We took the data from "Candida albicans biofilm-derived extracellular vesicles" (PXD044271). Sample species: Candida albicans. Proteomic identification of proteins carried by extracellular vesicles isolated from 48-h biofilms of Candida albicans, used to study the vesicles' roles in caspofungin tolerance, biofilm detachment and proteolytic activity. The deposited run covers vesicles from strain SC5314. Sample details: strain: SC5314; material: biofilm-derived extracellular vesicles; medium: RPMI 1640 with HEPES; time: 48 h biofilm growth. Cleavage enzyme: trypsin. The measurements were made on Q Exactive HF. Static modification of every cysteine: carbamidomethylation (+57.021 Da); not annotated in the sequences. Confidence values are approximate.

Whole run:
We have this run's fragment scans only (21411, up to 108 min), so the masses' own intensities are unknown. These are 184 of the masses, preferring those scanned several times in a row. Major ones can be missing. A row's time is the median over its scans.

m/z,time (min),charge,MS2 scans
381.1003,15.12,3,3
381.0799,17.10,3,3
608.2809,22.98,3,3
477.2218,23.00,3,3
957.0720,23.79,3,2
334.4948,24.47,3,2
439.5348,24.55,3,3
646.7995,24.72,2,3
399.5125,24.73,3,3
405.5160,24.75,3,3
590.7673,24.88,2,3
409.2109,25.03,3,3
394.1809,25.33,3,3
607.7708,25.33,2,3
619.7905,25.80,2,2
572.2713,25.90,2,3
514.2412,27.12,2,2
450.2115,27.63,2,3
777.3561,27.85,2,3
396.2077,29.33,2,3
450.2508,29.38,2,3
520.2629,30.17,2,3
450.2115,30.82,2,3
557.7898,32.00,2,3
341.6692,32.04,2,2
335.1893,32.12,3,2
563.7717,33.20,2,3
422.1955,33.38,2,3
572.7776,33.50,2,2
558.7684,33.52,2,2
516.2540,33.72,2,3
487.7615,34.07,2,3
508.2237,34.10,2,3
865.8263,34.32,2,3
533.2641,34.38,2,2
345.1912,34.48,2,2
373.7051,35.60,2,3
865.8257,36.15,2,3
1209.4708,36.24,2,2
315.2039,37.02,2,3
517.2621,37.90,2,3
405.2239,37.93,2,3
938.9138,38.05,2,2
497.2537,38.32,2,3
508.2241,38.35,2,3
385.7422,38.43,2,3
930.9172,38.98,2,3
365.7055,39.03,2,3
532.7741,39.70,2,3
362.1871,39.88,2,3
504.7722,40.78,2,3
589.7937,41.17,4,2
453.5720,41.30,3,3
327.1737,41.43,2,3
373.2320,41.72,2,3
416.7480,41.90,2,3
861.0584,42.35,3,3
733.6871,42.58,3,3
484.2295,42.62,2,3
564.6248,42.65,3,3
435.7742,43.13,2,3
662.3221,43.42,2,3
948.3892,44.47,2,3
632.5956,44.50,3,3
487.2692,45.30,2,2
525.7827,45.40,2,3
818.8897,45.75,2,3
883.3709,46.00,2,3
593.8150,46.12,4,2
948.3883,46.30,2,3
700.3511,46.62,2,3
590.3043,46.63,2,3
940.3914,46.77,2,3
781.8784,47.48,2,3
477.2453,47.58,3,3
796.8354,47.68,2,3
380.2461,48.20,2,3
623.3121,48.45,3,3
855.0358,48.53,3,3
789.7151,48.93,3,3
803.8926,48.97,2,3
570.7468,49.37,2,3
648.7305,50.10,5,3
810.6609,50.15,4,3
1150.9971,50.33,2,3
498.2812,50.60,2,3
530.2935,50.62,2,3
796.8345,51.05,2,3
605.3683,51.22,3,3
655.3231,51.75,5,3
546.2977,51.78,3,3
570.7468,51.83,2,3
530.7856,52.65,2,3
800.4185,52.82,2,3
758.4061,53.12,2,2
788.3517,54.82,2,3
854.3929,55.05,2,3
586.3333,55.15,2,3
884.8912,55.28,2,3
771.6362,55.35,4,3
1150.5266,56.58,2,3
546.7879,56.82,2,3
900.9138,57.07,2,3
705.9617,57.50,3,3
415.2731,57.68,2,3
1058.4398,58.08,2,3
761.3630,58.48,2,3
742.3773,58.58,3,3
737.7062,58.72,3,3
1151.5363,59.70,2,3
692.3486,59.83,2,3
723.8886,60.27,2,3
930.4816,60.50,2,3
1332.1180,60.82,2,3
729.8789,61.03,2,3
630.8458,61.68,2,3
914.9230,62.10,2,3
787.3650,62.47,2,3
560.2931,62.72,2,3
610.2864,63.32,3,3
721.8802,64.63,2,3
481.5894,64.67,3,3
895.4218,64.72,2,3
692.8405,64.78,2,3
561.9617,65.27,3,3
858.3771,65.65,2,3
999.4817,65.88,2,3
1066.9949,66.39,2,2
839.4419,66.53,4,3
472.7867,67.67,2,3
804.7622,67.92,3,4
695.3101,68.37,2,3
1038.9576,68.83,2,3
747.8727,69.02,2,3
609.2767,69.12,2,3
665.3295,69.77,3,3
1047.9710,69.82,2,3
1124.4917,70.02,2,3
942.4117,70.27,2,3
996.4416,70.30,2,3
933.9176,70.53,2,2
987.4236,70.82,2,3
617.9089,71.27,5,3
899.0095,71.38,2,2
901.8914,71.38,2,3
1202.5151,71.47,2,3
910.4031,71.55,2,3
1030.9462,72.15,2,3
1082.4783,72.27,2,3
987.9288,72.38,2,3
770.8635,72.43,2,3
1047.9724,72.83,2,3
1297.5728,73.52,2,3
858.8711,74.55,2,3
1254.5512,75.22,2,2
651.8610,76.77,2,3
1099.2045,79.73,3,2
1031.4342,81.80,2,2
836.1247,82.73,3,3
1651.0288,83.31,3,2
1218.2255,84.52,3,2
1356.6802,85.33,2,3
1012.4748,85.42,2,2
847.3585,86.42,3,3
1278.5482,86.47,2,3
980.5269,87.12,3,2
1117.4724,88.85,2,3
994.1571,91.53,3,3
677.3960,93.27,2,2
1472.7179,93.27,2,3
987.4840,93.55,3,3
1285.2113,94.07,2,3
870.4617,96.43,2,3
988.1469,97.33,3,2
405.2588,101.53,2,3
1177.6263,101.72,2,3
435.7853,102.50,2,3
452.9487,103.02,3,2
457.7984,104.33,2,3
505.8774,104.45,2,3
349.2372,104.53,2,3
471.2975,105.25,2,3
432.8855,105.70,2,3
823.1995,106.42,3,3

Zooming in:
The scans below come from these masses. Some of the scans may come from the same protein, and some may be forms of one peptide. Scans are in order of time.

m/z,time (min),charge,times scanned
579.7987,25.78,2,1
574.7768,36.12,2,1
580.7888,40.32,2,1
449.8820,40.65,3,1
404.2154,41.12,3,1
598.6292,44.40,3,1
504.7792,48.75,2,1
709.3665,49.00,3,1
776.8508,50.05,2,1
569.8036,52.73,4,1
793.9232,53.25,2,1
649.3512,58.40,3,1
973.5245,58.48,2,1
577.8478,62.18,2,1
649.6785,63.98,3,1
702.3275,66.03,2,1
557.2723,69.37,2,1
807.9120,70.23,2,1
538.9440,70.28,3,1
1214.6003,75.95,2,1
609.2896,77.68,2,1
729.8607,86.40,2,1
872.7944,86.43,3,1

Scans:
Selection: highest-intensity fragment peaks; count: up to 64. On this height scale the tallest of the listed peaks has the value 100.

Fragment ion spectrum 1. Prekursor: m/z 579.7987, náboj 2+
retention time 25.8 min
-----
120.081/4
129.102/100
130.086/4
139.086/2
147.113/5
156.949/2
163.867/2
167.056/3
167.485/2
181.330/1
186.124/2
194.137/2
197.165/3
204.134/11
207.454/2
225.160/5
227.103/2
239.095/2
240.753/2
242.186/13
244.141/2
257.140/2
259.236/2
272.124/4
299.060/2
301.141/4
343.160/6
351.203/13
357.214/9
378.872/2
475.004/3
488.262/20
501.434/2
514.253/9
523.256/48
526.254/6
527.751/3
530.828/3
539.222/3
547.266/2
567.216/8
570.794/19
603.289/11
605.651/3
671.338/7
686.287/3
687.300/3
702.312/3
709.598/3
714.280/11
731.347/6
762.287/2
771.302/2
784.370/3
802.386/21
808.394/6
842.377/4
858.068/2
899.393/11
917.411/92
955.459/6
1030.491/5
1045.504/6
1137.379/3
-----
Peak annotations: 147.113: y1 +K; 204.134: y2 +G; 351.203: y3 +F; 488.262: y4 +H; 603.289: y5 +D; 731.347: y6 +Q; 802.386: y7 +A; 917.411: y8 +D; 1045.504: y9 +K; 523.256: y9++; 242.186: b2 +LK; 357.214: b3 +D; 671.338: b6 +AQD; 808.394: b7 +H; 955.459: b8 +F; 129.102: y1-H2O; 130.086: y1-NH3; 186.124: y2-H2O; 784.370: y7-H2O; 899.393: y8-H2O; 514.253: y9-H2O++; 225.160: b2-NH3; 570.794: parent-H2O++; 120.081: imm F
Suggested sequence: LKDAQDHFGK
Estimated confidence: confident
Alternative assignments: none
Source protein: 37 kDa cell surface protein (CSP37, P53707)

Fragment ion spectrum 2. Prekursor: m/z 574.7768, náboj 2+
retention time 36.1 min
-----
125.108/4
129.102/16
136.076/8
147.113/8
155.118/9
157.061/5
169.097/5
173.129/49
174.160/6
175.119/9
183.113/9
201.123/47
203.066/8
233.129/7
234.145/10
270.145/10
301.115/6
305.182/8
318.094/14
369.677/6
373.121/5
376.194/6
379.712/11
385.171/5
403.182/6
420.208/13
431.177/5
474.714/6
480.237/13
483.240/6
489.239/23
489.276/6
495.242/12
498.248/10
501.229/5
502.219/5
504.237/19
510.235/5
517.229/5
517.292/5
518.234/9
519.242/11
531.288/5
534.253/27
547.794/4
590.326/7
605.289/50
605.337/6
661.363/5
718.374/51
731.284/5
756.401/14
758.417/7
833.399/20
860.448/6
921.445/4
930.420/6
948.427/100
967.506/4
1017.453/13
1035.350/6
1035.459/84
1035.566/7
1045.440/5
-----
Peak annotations: 147.113: y1 +K; 234.145: y2 +S; 305.182: y3 +A; 420.208: y4 +D; 534.253: y5 +N; 605.289: y6 +A; 718.374: y7 +L; 833.399: y8 +D; 948.427: y9 +N[+0.9840]; 474.714: y9++; 1035.459: y10 +S; 518.234: y10++; 201.123: b2 +LS; 431.177: b4 +N[+0.9840]D; 129.102: y1-H2O; 403.182: y4-NH3; 517.229: y5-NH3; 930.420: y9-H2O; 1017.453: y10-H2O; 183.113: b2-H2O; 173.129: a2; 203.066: int. SN[+0.9840]; 301.115: int. AND; 318.094: int. SN[+0.9840]D
Suggested sequence: LSN[+0.9840]DLANDASK
Estimated confidence: confident
Alternative assignments: none
Source protein: 37 kDa cell surface protein (CSP37, P53707)

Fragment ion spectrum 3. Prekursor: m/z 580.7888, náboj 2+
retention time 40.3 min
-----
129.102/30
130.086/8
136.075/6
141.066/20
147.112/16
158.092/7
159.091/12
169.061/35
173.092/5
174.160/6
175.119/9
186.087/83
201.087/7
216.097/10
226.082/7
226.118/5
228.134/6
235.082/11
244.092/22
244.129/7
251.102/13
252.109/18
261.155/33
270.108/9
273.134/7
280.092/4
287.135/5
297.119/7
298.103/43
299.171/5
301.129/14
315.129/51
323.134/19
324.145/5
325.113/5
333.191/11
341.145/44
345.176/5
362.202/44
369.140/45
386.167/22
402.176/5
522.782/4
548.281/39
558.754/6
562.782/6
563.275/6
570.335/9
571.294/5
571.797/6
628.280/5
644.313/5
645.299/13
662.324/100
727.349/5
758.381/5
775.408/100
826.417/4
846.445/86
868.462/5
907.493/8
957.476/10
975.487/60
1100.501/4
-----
Peak annotations: 147.112: y1 +K; 261.155: y2 +N; 362.202: y3 +T; 548.281: y4 +W; 662.324: y5 +N; 775.408: y6 +I; 846.445: y7 +A; 975.487: y8 +E; 186.087: b2 +AN; 315.129: b3 +E; 386.167: b4 +A; 129.102: y1-H2O; 130.086: y1-NH3; 244.129: y2-NH3; 345.176: y3-NH3; 644.313: y5-H2O; 645.299: y5-NH3; 758.381: y6-NH3; 957.476: y8-H2O; 169.061: b2-NH3; 297.119: b3-H2O; 298.103: b3-NH3; 369.140: b4-NH3; 158.092: a2; 287.135: a3; 173.092: int. EA-CO; 201.087: int. EA; 216.097: int. TN; 226.082: int. NE-H2O; 228.134: int. IN; 244.092: int. NE; 273.134: int. NW-CO; 299.171: int. AIN; 301.129: int. NW; 402.176: int. NWT; 159.091: imm W
Suggested sequence: ANEAINWTNK
Estimated confidence: confident
Alternative assignments: none
Source protein: 37 kDa cell surface protein (CSP37, P53707)

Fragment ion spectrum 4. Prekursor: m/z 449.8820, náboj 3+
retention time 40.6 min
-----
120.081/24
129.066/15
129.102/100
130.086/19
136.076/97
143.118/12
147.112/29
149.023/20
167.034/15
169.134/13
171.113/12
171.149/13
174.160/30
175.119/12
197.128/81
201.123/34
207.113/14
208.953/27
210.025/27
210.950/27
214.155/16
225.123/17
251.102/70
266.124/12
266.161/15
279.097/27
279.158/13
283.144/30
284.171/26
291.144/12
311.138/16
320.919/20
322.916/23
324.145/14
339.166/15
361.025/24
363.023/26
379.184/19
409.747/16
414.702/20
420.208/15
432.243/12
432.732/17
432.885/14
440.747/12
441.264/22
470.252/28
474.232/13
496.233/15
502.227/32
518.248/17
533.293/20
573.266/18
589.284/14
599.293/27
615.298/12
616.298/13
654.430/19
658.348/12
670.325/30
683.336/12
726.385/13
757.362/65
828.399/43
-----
Peak annotations: 147.112: y1 +K; 284.171: y2 +H; 470.252: y3 +W; 599.293: y4 +E; 670.325: y5 +A; 757.362: y6 +S; 379.184: y6++; 828.399: y7 +A; 414.702: y7++; 496.233: y8++ +Y; 129.102: y1-H2O; 130.086: y1-NH3; 266.161: y2-H2O; 291.144: y4-H2O++; 225.123: b2-NH3; 339.166: b3-H2O; 502.227: b4-H2O; 573.266: b5-H2O; 214.155: a2; 136.076: imm Y
Suggested sequence: QIDYASAEWHK
Estimated confidence: confident
Alternative assignments: none
Source protein: 37 kDa cell surface protein (CSP37, P53707)

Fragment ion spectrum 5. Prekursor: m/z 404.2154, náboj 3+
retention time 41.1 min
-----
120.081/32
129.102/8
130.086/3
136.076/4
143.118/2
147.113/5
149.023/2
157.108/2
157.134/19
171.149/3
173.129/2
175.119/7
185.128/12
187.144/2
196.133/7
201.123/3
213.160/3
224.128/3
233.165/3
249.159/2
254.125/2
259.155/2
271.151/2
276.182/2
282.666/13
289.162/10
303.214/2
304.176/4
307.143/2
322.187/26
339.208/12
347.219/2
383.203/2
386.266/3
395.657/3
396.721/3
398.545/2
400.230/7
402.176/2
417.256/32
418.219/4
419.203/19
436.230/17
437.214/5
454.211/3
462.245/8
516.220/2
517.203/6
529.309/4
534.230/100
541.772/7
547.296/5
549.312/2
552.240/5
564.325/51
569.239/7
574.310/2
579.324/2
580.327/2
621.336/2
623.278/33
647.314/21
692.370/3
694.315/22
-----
Peak annotations: 147.113: y1 +K; 303.214: y2 +R; 417.256: y3 +N; 564.325: y4 +F; 282.666: y4++; 339.208: y5++ +L; 396.721: y6++ +D; 304.176: b2 +RF; 419.203: b3 +D; 534.230: b4 +D; 647.314: b5 +L; 129.102: y1-H2O; 130.086: y1-NH3; 400.230: y3-NH3; 547.296: y4-NH3; 402.176: b3-NH3; 516.220: b4-H2O; 517.203: b4-NH3; 276.182: a2; 271.151: int. NR; 418.219: int. FNR; 120.081: imm F
Suggested sequence: RFDDLFNRK
Estimated confidence: confident
Alternative assignments: none
Source protein: 37 kDa cell surface protein (CSP37, P53707)

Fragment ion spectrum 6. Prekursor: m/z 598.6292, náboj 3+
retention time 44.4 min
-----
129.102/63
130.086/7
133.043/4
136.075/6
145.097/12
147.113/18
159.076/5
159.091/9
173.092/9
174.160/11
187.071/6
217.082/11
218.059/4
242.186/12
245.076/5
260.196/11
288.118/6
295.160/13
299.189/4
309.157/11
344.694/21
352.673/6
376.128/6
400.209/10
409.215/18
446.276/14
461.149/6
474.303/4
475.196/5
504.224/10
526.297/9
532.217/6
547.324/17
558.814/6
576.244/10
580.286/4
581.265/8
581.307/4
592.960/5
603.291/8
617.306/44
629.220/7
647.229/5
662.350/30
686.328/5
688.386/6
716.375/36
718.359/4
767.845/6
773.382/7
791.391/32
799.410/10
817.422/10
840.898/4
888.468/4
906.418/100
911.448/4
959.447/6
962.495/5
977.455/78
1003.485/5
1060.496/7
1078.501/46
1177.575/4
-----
Peak annotations: 147.113: y1 +K; 260.196: y2 +I; 446.276: y3 +W; 547.324: y4 +T; 662.350: y5 +D; 791.391: y6 +E; 906.418: y7 +D; 977.455: y8 +A; 1078.501: y9 +T; 1177.575: y10 +V; 840.898: y15++; 242.186: b2 +IK; 617.306: b6; 309.157: b6++; 716.375: b7 +V; 817.422: b8 +T; 409.215: b8++; 1003.485: b10 +AD; 767.845: b14++; 129.102: y1-H2O; 130.086: y1-NH3; 773.382: y6-H2O; 959.447: y8-H2O; 1060.496: y9-H2O; 580.286: y10-H2O++; 799.410: b8-H2O; 400.209: b8-H2O++; 145.097: int. TA-CO; 159.076: int. GT; 173.092: int. TA; 187.071: int. AD; 217.082: int. DT; 218.059: int. GC; 245.076: int. DE; 288.118: int. TAD; 376.128: int. GTGC; 461.149: int. DEDT; 133.043: imm C(cam); 159.091: imm W
Suggested sequence: IKGTGCVTADEDTWIK
Estimated confidence: confident
Alternative assignments: none
Source protein: Hyphally regulated cell wall protein 1 (HYR1, Q5AL03)

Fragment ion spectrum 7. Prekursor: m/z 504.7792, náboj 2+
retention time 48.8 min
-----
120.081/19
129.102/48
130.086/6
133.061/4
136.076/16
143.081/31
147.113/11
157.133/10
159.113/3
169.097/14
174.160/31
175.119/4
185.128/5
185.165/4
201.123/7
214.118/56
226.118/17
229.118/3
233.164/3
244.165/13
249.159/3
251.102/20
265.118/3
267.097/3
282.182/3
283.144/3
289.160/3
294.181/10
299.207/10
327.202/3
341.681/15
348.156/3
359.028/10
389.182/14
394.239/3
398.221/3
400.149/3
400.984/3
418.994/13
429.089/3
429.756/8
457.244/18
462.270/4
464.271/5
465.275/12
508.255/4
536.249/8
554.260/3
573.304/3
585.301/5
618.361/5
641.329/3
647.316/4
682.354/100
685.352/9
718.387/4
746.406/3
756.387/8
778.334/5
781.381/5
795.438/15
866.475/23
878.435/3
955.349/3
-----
Peak annotations: 147.113: y1 +K; 294.181: y2 +F; 457.244: y3 +Y; 585.301: y4 +Q; 682.354: y5 +P; 341.681: y5++; 795.438: y6 +L; 398.221: y6++; 866.475: y7 +A; 143.081: b2 +AA; 214.118: b3 +A; 327.202: b4 +L; 129.102: y1-H2O; 130.086: y1-NH3; 299.207: a4; 157.133: int. AL-CO; 185.128: int. AL; 226.118: int. PQ; 282.182: int. ALP; 389.182: int. PQY; 536.249: int. PQYF; 120.081: imm F; 136.076: imm Y
Suggested sequence: AAALPQYFK
Estimated confidence: confident
Alternative assignments: none
Source protein: Hyphally regulated cell wall protein 1 (HYR1, Q5AL03)

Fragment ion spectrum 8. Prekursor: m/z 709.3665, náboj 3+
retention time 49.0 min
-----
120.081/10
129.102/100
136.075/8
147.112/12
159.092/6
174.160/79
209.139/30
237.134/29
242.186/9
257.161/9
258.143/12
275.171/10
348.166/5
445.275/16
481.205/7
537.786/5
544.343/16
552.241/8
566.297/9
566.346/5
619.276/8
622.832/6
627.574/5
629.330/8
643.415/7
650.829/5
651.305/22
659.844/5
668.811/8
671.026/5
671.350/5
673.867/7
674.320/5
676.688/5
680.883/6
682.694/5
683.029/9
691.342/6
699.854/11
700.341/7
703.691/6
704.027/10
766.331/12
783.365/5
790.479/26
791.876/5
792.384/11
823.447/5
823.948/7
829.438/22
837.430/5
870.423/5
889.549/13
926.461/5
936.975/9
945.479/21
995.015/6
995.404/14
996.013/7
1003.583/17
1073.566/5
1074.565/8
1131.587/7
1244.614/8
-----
Peak annotations: 147.112: y1 +K; 275.171: y2 +Q; 445.275: y4 +GI; 544.343: y5 +V; 643.415: y6 +V; 790.479: y7 +F; 889.549: y8 +V; 1003.583: y9 +N; 566.346: y10++ +K; 680.883: y12++ +ND; 823.447: y15++ +AVD; 945.479: y17++ +ED; 995.015: y18++ +V; 237.134: b2 +HV; 481.205: b4 +ED; 552.241: b5 +A; 651.305: b6 +V; 766.331: b7 +D; 995.404: b9 +ND; 619.276: b11++ +KN; 668.811: b12++ +V; 791.876: b14++ +FV; 926.461: b17++ +VGI; 129.102: y1-H2O; 257.161: y2-H2O; 258.143: y2-NH3; 936.975: y17-NH3++; 348.166: b3-H2O; 783.365: b14-NH3++; 209.139: a2; 703.691: parent-NH3+++; 120.081: imm F; 704.027: parent-NH3+++ 13C; 823.948: y15++ 13C
Suggested sequence: HVEDAVDNDKNVFVVGIQK
Estimated confidence: confident
Alternative assignments: none
Source protein: 37 kDa cell surface protein (CSP37, P53707)

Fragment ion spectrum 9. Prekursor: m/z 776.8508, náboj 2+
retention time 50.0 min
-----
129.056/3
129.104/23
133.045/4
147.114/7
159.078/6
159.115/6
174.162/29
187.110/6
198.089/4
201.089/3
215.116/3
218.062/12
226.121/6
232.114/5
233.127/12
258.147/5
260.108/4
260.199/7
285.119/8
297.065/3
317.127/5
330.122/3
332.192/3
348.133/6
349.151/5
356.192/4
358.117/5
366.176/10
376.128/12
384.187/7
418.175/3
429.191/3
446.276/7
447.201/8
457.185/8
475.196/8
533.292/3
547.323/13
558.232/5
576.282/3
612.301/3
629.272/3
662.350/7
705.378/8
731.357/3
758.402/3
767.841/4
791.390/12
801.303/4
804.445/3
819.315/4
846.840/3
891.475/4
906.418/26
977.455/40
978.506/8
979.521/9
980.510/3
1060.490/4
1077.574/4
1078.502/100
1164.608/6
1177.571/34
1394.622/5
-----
Relative to scan 6, the neutral mass is about 241.18 Da lighter. Recurring here: scan 6's y3, y4, y5, y6, y7, y8, y9 and y10. Shifted by that mass: that scan's b6 to 376.128 (b4 here), b7 to 475.196 (b5 here).
Peak annotations: 147.114: y1 +K; 260.199: y2 +I; 446.276: y3 +W; 547.323: y4 +T; 662.350: y5 +D; 791.390: y6 +E; 906.418: y7 +D; 977.455: y8 +A; 1078.502: y9 +T; 1177.571: y10 +V; 1394.622: y12 +GC; 159.078: b2 +GT; 376.128: b4 +GC; 475.196: b5 +V; 1060.490: y9-H2O; 198.089: b3-H2O; 358.117: b4-H2O; 457.185: b5-H2O; 558.232: b6-H2O; 629.272: b7-H2O; 348.133: a4; 447.201: a5; 767.841: parent-H2O++; 317.127: int. GCV; 418.175: int. TGCV
Suggested sequence: GTGCVTADEDTWIK
Estimated confidence: confident
Alternative assignments: none
Source protein: Hyphally regulated cell wall protein 1 (HYR1, Q5AL03)

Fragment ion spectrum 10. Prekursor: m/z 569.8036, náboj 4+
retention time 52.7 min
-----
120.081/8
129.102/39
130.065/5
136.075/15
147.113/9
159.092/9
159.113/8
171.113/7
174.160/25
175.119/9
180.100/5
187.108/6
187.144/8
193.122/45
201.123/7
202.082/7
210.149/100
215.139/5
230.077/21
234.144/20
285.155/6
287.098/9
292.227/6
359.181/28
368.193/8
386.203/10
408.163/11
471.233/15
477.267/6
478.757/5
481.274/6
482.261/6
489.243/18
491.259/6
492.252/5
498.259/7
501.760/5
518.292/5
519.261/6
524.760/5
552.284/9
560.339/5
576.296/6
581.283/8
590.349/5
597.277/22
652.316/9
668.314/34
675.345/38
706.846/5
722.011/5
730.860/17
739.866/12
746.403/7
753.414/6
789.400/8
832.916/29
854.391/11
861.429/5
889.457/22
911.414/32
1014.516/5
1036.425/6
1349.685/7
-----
Peak annotations: 147.113: y1 +K; 234.144: y2 +S; 477.267: y4 +KD; 590.349: y5 +L; 753.414: y6 +Y; 1014.516: y8 +NF; 576.296: y9++ +H; 1349.685: y11 +PT; 675.345: y11++; 739.866: y12++ +E; 789.400: y13++ +V; 832.916: y14++ +S; 889.457: y15++ +L; 171.113: b2 +LG; 285.155: b3 +N; 386.203: b4 +T; 129.102: y1-H2O; 730.860: y12-H2O++; 368.193: b4-H2O; 481.274: b5-H2O; 482.261: b5-NH3; 597.277: int. PTHNF; 120.081: imm F; 136.075: imm Y
Suggested sequence: LGNTILSVEPTHNFYLKDSK
Estimated confidence: confident
Alternative assignments: none
Source protein: Hyphally regulated cell wall protein 1 (HYR1, Q5AL03)

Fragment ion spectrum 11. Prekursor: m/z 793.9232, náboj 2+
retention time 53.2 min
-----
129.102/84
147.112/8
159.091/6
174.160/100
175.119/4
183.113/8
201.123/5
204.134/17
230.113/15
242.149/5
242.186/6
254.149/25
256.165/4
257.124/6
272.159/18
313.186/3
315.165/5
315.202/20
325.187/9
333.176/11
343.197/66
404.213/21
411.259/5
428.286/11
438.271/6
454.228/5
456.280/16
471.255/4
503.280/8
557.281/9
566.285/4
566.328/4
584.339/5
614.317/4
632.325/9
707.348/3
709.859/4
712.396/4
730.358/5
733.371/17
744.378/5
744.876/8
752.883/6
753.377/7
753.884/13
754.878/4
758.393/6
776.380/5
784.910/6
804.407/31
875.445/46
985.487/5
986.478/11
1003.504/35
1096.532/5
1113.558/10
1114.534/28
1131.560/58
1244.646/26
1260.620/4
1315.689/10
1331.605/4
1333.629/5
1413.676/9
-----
Peak annotations: 147.112: y1 +K; 204.134: y2 +G; 333.176: y3 +E; 404.213: y4 +A; 503.280: y5 +V; 632.325: y6 +E; 733.371: y7 +T; 804.407: y8 +A; 875.445: y9 +A; 1003.504: y10 +Q; 1131.560: y11 +Q; 566.285: y11++; 1244.646: y12 +I; 1315.689: y13 +A; 201.123: b2 +LS; 272.159: b3 +A; 343.197: b4 +A; 456.280: b5 +I; 584.339: b6 +Q; 712.396: b7 +Q; 129.102: y1-H2O; 315.165: y3-H2O; 614.317: y6-H2O; 985.487: y10-H2O; 986.478: y10-NH3; 1113.558: y11-H2O; 1114.534: y11-NH3; 557.281: y11-H2O++; 183.113: b2-H2O; 254.149: b3-H2O; 325.187: b4-H2O; 438.271: b5-H2O; 566.328: b6-H2O; 315.202: a4; 428.286: a5; 784.910: parent-H2O++; 230.113: int. SAA; 242.149: int. IQ; 256.165: int. AAI; 257.124: int. QQ; 313.186: int. AIQ
Suggested sequence: LSAAIQQAATEVAEGK
Estimated confidence: confident
Alternative assignments: none
Source protein: fumarate hydratase (FUM12, A0A1D8PKV4)

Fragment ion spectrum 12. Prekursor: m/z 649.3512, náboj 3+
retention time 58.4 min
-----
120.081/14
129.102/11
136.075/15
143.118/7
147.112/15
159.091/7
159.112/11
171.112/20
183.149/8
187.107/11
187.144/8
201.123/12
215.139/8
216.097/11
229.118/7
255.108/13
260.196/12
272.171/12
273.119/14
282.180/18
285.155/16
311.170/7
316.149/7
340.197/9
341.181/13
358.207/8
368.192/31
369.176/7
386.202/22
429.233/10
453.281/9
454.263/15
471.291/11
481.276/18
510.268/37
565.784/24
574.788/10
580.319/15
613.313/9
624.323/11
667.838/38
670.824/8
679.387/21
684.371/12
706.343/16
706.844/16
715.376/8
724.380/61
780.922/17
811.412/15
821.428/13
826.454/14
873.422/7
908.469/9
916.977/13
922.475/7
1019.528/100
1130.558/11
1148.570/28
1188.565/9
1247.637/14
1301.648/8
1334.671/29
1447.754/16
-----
Compared with scan 10, this peptide measures about 330.15 Da lighter. Recurring here: that scan's b2, b3, b4 and y1. Moved by the same mass, divided by the ion's charge: that scan's y5 to 260.196 (y2 here), y8 to 684.371 (y5 here), y11 to 1019.528 (y8 here), y11++ to 510.268 (y8++ here), y12++ to 574.788 (y9++ here).
Peak annotations: 147.112: y1 +K; 260.196: y2 +L; 684.371: y5 +NFY; 821.428: y6 +H; 922.475: y7 +T; 1019.528: y8 +P; 510.268: y8++; 1148.570: y9 +E; 574.788: y9++; 1247.637: y10 +V; 624.323: y10++; 1334.671: y11 +S; 667.838: y11++; 1447.754: y12 +L; 724.380: y12++; 780.922: y13++ +I; 916.977: y16++ +GNT; 171.112: b2 +LG; 285.155: b3 +N; 386.202: b4 +T; 129.102: y1-H2O; 1130.558: y9-H2O; 565.784: y9-H2O++; 715.376: y12-H2O++; 908.469: y16-NH3++; 368.192: b4-H2O; 369.176: b4-NH3; 481.276: b5-H2O; 143.118: a2; 358.207: a4; 159.112: int. SV-CO; 187.107: int. SV; 187.144: int. TI-CO; 201.123: int. LS; 215.139: int. TI; 216.097: int. NT; 229.118: int. VE; 255.108: int. GNT-H2O; 273.119: int. GNT; 316.149: int. SVE; 429.233: int. LSVE; 120.081: imm F; 136.075: imm Y
Suggested sequence: LGNTILSVEPTHNFYLK
Estimated confidence: confident
Alternative assignments: none
Source protein: Hyphally regulated cell wall protein 1 (HYR1, Q5AL03)

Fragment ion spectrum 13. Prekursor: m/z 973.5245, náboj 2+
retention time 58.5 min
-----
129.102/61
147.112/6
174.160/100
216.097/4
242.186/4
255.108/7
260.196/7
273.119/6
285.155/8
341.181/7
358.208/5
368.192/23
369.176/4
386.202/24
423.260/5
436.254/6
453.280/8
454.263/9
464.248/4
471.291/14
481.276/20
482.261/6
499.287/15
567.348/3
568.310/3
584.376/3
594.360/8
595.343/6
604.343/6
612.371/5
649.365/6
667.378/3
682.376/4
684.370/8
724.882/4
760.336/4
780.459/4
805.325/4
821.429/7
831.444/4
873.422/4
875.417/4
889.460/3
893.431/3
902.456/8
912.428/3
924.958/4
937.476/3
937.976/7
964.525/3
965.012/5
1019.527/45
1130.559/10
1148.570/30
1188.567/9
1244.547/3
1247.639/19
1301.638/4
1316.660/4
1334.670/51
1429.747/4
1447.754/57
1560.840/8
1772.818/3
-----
The same neutral mass as scan 12, at another charge and at about the same time. The peaks in common include scan 12's y2, y5, y6, y8, y9, y10, y11 and y12.
Peak annotations: 147.112: y1 +K; 260.196: y2 +L; 423.260: y3 +Y; 684.370: y5 +NF; 821.429: y6 +H; 1019.527: y8 +PT; 1148.570: y9 +E; 1247.639: y10 +V; 1334.670: y11 +S; 1447.754: y12 +L; 1560.840: y13 +I; 831.444: y14++ +T; 285.155: b3 +LGN; 386.202: b4 +T; 499.287: b5 +I; 612.371: b6 +L; 129.102: y1-H2O; 242.186: y2-H2O; 1130.559: y9-H2O; 1316.660: y11-H2O; 1429.747: y12-H2O; 368.192: b4-H2O; 369.176: b4-NH3; 481.276: b5-H2O; 482.261: b5-NH3; 594.360: b6-H2O; 595.343: b6-NH3; 682.376: b7-NH3; 780.459: b8-H2O; 358.208: a4; 471.291: a5; 584.376: a6; 965.012: parent-NH3++; 216.097: int. NT; 255.108: int. GNT-H2O; 273.119: int. GNT; 760.336: int. PTHNFY
Suggested sequence: LGNTILSVEPTHNFYLK
Estimated confidence: confident
Alternative assignments: none
Source protein: Hyphally regulated cell wall protein 1 (HYR1, Q5AL03)

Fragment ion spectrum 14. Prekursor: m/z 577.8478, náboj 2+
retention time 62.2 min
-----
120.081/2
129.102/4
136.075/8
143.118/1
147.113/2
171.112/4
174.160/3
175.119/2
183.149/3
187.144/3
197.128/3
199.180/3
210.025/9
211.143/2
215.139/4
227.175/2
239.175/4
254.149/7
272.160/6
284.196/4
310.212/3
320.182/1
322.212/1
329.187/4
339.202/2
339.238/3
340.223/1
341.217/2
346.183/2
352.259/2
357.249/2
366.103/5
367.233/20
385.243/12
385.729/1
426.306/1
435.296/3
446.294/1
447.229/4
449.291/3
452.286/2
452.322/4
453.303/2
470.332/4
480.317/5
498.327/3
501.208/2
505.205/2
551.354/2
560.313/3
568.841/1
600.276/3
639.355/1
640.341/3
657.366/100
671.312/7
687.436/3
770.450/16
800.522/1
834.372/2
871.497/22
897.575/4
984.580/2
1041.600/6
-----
Peak annotations: 175.119: y1 +R; 346.183: y3 +GN; 447.229: y4 +T; 560.313: y5 +L; 657.366: y6 +P; 329.187: y6++; 770.450: y7 +L; 385.729: y7++; 871.497: y8 +T; 984.580: y9 +L; 1041.600: y10 +G; 171.112: b2 +LG; 284.196: b3 +L; 385.243: b4 +T; 498.327: b5 +L; 639.355: y6-H2O; 640.341: y6-NH3; 320.182: y6-H2O++; 367.233: b4-H2O; 480.317: b5-H2O; 143.118: a2; 357.249: a4; 470.332: a5; 568.841: parent-H2O++; 183.149: int. LP-CO; 187.144: int. LT-CO; 197.128: int. LT-H2O; 211.143: int. LP; 215.139: int. LT; 254.149: int. GLT-H2O; 272.160: int. GLT
Suggested sequence: LGLTLPLTGNR
Estimated confidence: confident
Alternative assignments: none
Source protein: Hyphally regulated cell wall protein 1 (HYR1, Q5AL03)

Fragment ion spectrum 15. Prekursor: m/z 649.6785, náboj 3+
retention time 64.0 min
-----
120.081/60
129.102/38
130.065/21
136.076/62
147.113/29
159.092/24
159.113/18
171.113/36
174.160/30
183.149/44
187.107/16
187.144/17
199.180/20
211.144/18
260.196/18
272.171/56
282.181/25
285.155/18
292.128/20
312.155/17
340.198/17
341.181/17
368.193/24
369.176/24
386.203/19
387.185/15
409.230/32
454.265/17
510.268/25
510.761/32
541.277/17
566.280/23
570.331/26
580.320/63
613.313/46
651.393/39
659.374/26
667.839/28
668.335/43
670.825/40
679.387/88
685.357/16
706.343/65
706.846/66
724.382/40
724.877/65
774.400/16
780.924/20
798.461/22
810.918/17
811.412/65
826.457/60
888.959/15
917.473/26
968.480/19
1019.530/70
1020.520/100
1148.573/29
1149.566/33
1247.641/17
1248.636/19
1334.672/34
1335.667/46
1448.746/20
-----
Relative to scan 13, this peptide measures about 0.98 Da heavier. The peaks in common include that scan's b3, b4, y1 and y2. Shifted by that mass: scan 13's y5 to 685.357, y8 to 1020.520, y9 to 1149.566, y10 to 1248.636, y11 to 1335.667.
Peak annotations: 147.113: y1 +K; 260.196: y2 +L; 570.331: y4 +FY; 685.357: y5 +N[+0.9840]; 1020.520: y8 +PTH; 510.761: y8++; 1149.566: y9 +E; 1248.636: y10 +V; 1335.667: y11 +S; 668.335: y11++; 1448.746: y12 +L; 724.877: y12++; 888.959: y15++ +NTI; 917.473: y16++ +G; 171.113: b2 +LG; 285.155: b3 +N; 386.203: b4 +T; 798.461: b8; 129.102: y1-H2O; 566.280: y9-H2O++; 368.193: b4-H2O; 369.176: b4-NH3; 120.081: imm F; 136.076: imm Y
Suggested sequence: LGNTILSVEPTHN[+0.9840]FYLK
Estimated confidence: confident
Alternative assignments: none
Source protein: Hyphally regulated cell wall protein 1 (HYR1, Q5AL03)

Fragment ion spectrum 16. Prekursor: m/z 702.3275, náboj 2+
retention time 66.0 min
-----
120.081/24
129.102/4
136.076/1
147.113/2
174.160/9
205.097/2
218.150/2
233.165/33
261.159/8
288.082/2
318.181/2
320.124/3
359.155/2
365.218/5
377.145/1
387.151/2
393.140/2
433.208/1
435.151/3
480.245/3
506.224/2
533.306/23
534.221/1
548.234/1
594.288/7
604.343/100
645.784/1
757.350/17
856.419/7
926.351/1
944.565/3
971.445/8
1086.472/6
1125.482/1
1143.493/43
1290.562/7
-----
Peak annotations: 147.113: y1 +K; 218.150: y2 +A; 365.218: y3 +F; 480.245: y4 +D; 594.288: y5 +N; 757.350: y6 +Y; 856.419: y7 +V; 971.445: y8 +D; 1086.472: y9 +D; 1143.493: y10 +G; 1290.562: y11 +F; 645.784: y11++; 261.159: b2 +LF; 318.181: b3 +G; 433.208: b4 +D; 548.234: b5 +D; 129.102: y1-H2O; 1125.482: y10-H2O; 233.165: a2; 205.097: int. FG; 288.082: int. GDD; 320.124: int. FGD; 377.145: int. NDF; 387.151: int. GDDV; 393.140: int. YND; 435.151: int. FGDD; 120.081: imm F; 136.076: imm Y
Suggested sequence: LFGDDVYNDFAK
Estimated confidence: confident
Alternative assignments: none
Source protein: 37 kDa cell surface protein (CSP37, P53707)

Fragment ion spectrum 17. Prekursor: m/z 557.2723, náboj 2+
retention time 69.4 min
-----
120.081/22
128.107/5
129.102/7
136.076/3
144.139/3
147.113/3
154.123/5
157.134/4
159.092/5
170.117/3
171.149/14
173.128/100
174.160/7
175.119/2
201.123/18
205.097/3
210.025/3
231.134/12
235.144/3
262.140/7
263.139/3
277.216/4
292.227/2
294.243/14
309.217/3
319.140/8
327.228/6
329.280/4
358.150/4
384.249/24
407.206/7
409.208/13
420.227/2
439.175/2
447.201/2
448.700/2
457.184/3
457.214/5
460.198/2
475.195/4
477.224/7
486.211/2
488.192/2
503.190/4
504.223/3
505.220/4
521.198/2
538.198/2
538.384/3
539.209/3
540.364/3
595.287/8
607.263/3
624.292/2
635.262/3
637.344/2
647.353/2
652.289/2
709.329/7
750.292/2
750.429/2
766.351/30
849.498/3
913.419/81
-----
Peak annotations: 147.113: y1 +K; 262.140: y2 +D; 409.208: y3 +F; 595.287: y4 +W; 709.329: y5 +N; 766.351: y6 +G; 913.419: y7 +F; 457.214: y7++; 201.123: b2 +SI; 129.102: y1-H2O; 448.700: y7-NH3++; 173.128: a2; 205.097: int. FG; 319.140: int. FGN; 358.150: int. GNW; 505.220: int. FGNW; 120.081: imm F; 159.092: imm W
Suggested sequence: SIFGNWFDK
Estimated confidence: confident
Alternative assignments: none
Source protein: 37 kDa cell surface protein (CSP37, P53707)

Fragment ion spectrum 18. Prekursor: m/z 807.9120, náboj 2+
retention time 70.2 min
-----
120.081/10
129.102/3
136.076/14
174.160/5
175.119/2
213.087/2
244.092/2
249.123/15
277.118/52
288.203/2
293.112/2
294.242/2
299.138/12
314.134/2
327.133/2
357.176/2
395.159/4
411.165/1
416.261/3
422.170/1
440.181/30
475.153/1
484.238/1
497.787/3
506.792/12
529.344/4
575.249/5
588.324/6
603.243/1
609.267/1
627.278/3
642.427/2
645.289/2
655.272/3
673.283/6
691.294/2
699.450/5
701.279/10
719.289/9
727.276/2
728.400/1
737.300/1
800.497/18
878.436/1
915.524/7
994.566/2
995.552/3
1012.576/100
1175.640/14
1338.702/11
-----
Peak annotations: 175.119: y1 +R; 288.203: y2 +L; 416.261: y3 +Q; 529.344: y4 +L; 642.427: y5 +I; 699.450: y6 +G; 800.497: y7 +T; 915.524: y8 +D; 1012.576: y9 +P; 506.792: y9++; 1175.640: y10 +Y; 588.324: y10++; 1338.702: y11 +Y; 277.118: b2 +FE; 440.181: b3 +Y; 603.243: b4 +Y; 994.566: y9-H2O; 995.552: y9-NH3; 497.787: y9-H2O++; 422.170: b3-H2O; 249.123: a2; 575.249: a4; 213.087: int. PD; 293.112: int. EY; 299.138: int. YY-CO; 314.134: int. PDT; 327.133: int. YY; 484.238: int. PDTGI; 120.081: imm F; 136.076: imm Y
Suggested sequence: FEYYPDTGILQLR
Estimated confidence: confident
Alternative assignments: none
Source protein: Hyphally regulated cell wall protein 1 (HYR1, Q5AL03)

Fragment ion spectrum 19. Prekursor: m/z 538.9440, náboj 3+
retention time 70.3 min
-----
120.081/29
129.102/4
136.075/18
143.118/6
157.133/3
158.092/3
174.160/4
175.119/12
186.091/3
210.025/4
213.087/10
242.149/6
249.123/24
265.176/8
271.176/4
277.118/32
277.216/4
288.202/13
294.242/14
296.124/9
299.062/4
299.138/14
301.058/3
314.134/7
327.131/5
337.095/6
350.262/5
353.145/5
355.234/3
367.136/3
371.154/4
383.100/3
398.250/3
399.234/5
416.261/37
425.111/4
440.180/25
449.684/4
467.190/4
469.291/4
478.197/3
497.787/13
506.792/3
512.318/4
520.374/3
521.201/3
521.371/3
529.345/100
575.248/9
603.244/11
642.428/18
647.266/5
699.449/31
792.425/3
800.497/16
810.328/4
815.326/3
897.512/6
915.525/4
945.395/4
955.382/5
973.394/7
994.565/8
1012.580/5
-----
Same neutral mass as scan 18, in a different charge state and at about the same time. Recurring here: scan 18's y3, y4, y5, y6, y7, y8, y9 and y9++.
Peak annotations: 175.119: y1 +R; 288.202: y2 +L; 416.261: y3 +Q; 529.345: y4 +L; 265.176: y4++; 642.428: y5 +I; 699.449: y6 +G; 800.497: y7 +T; 915.525: y8 +D; 1012.580: y9 +P; 506.792: y9++; 277.118: b2 +FE; 440.180: b3 +Y; 603.244: b4 +Y; 815.326: b6 +PD; 973.394: b8 +TG; 158.092: y1-NH3; 271.176: y2-NH3; 398.250: y3-H2O; 399.234: y3-NH3; 512.318: y4-NH3; 897.512: y8-H2O; 994.565: y9-H2O; 497.787: y9-H2O++; 955.382: b8-H2O; 249.123: a2; 575.248: a4; 945.395: a8; 213.087: int. PD; 242.149: int. LQ; 296.124: int. PDT-H2O; 299.138: int. YY-CO; 314.134: int. PDT; 327.131: int. YY; 355.234: int. ILQ; 371.154: int. PDTG; 120.081: imm F; 136.075: imm Y
Suggested sequence: FEYYPDTGILQLR
Estimated confidence: confident
Alternative assignments: none
Source protein: Hyphally regulated cell wall protein 1 (HYR1, Q5AL03)

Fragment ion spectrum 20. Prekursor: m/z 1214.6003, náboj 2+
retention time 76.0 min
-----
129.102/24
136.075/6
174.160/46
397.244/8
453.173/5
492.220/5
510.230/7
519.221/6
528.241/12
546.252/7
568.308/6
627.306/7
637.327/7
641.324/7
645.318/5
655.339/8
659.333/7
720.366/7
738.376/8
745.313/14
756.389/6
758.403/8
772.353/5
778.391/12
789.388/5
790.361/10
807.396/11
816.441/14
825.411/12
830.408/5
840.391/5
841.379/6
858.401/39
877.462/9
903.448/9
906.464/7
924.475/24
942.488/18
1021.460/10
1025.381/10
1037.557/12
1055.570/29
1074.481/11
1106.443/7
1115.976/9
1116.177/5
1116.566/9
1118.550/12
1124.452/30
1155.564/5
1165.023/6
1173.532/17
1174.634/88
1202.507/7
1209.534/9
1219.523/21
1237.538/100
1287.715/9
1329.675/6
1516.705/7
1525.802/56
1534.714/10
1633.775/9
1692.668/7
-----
Peak annotations: no ion series assigned
Suggested sequence: not identified

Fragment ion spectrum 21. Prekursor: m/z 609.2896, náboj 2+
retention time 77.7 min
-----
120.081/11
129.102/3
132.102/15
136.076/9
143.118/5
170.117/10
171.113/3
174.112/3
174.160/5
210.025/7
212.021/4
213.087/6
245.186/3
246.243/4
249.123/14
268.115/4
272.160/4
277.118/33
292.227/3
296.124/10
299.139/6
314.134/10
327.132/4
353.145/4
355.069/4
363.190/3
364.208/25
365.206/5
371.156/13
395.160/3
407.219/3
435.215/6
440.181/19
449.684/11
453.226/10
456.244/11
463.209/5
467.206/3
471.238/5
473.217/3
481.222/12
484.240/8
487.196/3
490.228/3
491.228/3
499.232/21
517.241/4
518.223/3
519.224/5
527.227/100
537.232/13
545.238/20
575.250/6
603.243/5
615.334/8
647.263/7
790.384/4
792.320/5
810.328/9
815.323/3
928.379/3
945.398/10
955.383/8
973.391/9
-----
Relative to scan 18, this peptide measures about 397.24 Da lighter. Recurring here: that scan's b2, b3 and b4. Shifted by that mass: scan 18's y4 to 132.102 (y1 here), y5 to 245.186 (y2 here), y9 to 615.334 (y6 here).
Peak annotations: 132.102: y1 +L; 245.186: y2 +I; 615.334: y6; 277.118: b2 +FE; 440.181: b3 +Y; 603.243: b4 +Y; 815.323: b6 +PD; 973.391: b8 +TG; 955.383: b8-H2O; 249.123: a2; 575.250: a4; 945.398: a8; 272.160: int. TGI; 296.124: int. PDT-H2O; 314.134: int. PDT; 371.156: int. PDTG; 484.240: int. PDTGI; 120.081: imm F; 136.076: imm Y
Suggested sequence: FEYYPDTGIL
Estimated confidence: confident
Alternative assignments: none
Source protein: Hyphally regulated cell wall protein 1 (HYR1, Q5AL03)

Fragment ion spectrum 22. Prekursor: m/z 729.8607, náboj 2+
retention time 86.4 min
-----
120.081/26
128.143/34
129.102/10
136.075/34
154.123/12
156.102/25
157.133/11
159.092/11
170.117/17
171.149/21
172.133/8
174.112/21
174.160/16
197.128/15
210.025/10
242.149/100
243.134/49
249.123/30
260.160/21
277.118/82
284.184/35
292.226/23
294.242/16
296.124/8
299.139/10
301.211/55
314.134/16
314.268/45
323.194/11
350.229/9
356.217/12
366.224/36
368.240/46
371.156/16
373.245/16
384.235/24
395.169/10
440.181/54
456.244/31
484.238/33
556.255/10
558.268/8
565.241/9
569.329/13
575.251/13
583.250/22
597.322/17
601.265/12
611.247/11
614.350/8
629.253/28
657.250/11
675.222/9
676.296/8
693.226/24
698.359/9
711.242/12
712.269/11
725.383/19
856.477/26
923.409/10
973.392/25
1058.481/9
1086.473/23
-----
Relative to scan 18, this peptide measures about 156.10 Da lighter. Recurring here: scan 18's b2 and b3. Moved by the same mass: scan 18's y3 to 260.160 (y2 here), y4 to 373.245 (y3 here), y9 to 856.477 (y8 here).
Peak annotations: 260.160: y2 +QL; 373.245: y3 +L; 856.477: y8; 277.118: b2 +FE; 440.181: b3 +Y; 973.392: b8; 1086.473: b9 +I; 242.149: y2-H2O; 243.134: y2-NH3; 356.217: y3-NH3; 249.123: a2; 1058.481: a9; 296.124: int. PDT-H2O; 314.134: int. PDT; 371.156: int. PDTG; 484.238: int. PDTGI; 597.322: int. PDTGIL; 120.081: imm F; 136.075: imm Y
Suggested sequence: FEYYPDTGILQL
Estimated confidence: confident
Alternative assignments: none
Source protein: Hyphally regulated cell wall protein 1 (HYR1, Q5AL03)

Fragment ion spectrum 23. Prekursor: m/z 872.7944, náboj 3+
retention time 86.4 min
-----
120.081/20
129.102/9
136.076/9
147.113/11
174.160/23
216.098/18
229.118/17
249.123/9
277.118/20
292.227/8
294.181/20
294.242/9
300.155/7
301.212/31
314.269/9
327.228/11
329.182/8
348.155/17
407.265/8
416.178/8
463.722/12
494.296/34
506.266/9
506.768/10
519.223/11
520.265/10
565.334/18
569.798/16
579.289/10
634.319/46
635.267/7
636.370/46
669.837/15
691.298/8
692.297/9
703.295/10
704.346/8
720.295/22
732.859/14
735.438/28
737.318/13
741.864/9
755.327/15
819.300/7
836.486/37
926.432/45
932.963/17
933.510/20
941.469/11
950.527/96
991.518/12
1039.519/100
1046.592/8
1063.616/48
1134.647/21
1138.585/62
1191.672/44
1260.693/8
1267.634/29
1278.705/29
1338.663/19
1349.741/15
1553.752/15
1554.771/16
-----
Peak annotations: 147.113: y1 +K; 294.181: y2 +F; 407.265: y3 +L; 494.296: y4 +S; 565.334: y5 +A; 636.370: y6 +A; 735.438: y7 +V; 836.486: y8 +T; 950.527: y9 +N; 1063.616: y10 +L; 1134.647: y11 +A; 1191.672: y12 +G; 1278.705: y13 +S; 1349.741: y14 +A; 277.118: b2 +FE; 348.155: b3 +A; 926.432: b9; 463.722: b9++; 1039.519: b10 +I; 520.265: b10++; 1138.585: b11 +V; 569.798: b11++; 1267.634: b12 +E; 634.319: b12++; 1338.663: b13 +A; 669.837: b13++; 741.864: b15++ +SG; 1553.752: b16 +A; 941.469: b19++ +LNT; 129.102: y1-H2O; 933.510: y9-NH3; 1046.592: y10-NH3; 1260.693: y13-H2O; 704.346: b14-H2O++; 732.859: b15-H2O++; 932.963: b19-NH3++; 249.123: a2; 216.098: int. NT; 229.118: int. VE; 300.155: int. DAI; 329.182: int. LNT; 120.081: imm F
Suggested sequence: FEALAAHDAIVEASGALNTVAASLFK
Estimated confidence: confident
Alternative assignments: none
Source protein: fumarate hydratase (FUM12, A0A1D8PKV4)

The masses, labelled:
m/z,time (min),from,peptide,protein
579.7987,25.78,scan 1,LKDAQDHFGK,CSP37
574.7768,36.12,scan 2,LSN[+0.9840]DLANDASK,CSP37
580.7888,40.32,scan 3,ANEAINWTNK,CSP37
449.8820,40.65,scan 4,QIDYASAEWHK,CSP37
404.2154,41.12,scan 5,RFDDLFNRK,CSP37
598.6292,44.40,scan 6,IKGTGCVTADEDTWIK,HYR1
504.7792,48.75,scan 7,AAALPQYFK,HYR1
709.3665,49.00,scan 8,HVEDAVDNDKNVFVVGIQK,CSP37
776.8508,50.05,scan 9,GTGCVTADEDTWIK,HYR1
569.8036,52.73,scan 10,LGNTILSVEPTHNFYLKDSK,HYR1
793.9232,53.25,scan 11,LSAAIQQAATEVAEGK,FUM12
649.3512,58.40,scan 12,LGNTILSVEPTHNFYLK,HYR1
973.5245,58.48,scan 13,LGNTILSVEPTHNFYLK,HYR1
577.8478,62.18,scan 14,LGLTLPLTGNR,HYR1
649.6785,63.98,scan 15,LGNTILSVEPTHN[+0.9840]FYLK,HYR1
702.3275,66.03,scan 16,LFGDDVYNDFAK,CSP37
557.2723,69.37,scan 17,SIFGNWFDK,CSP37
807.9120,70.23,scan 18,FEYYPDTGILQLR,HYR1
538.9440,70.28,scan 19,FEYYPDTGILQLR,HYR1
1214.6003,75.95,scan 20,no label,-
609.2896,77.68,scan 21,FEYYPDTGIL,HYR1
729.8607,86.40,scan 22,FEYYPDTGILQL,HYR1
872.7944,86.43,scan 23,FEALAAHDAIVEASGALNTVAASLFK,FUM12

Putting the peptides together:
- Scans 1, 2, 3, 4, 5, 8, 16 and 17: 8 peptides of 37 kDa cell surface protein (CSP37, P53707). These scans cover residues 95-113, 146-154, 199-219, 271-281, 285-294 and 301-321 of its 321 residues.
- Scans 6, 7, 9, 10, 12, 13, 14, 15, 18, 19, 21 and 22: 9 peptides of Hyphally regulated cell wall protein 1 (HYR1, Q5AL03). These scans cover residues 190-225, 250-260 and 265-286 of its 919 residues.
- Scans 11 and 23: 2 peptides of fumarate hydratase (FUM12, A0A1D8PKV4). These scans cover residues 94-109 and 290-315 of its 510 residues.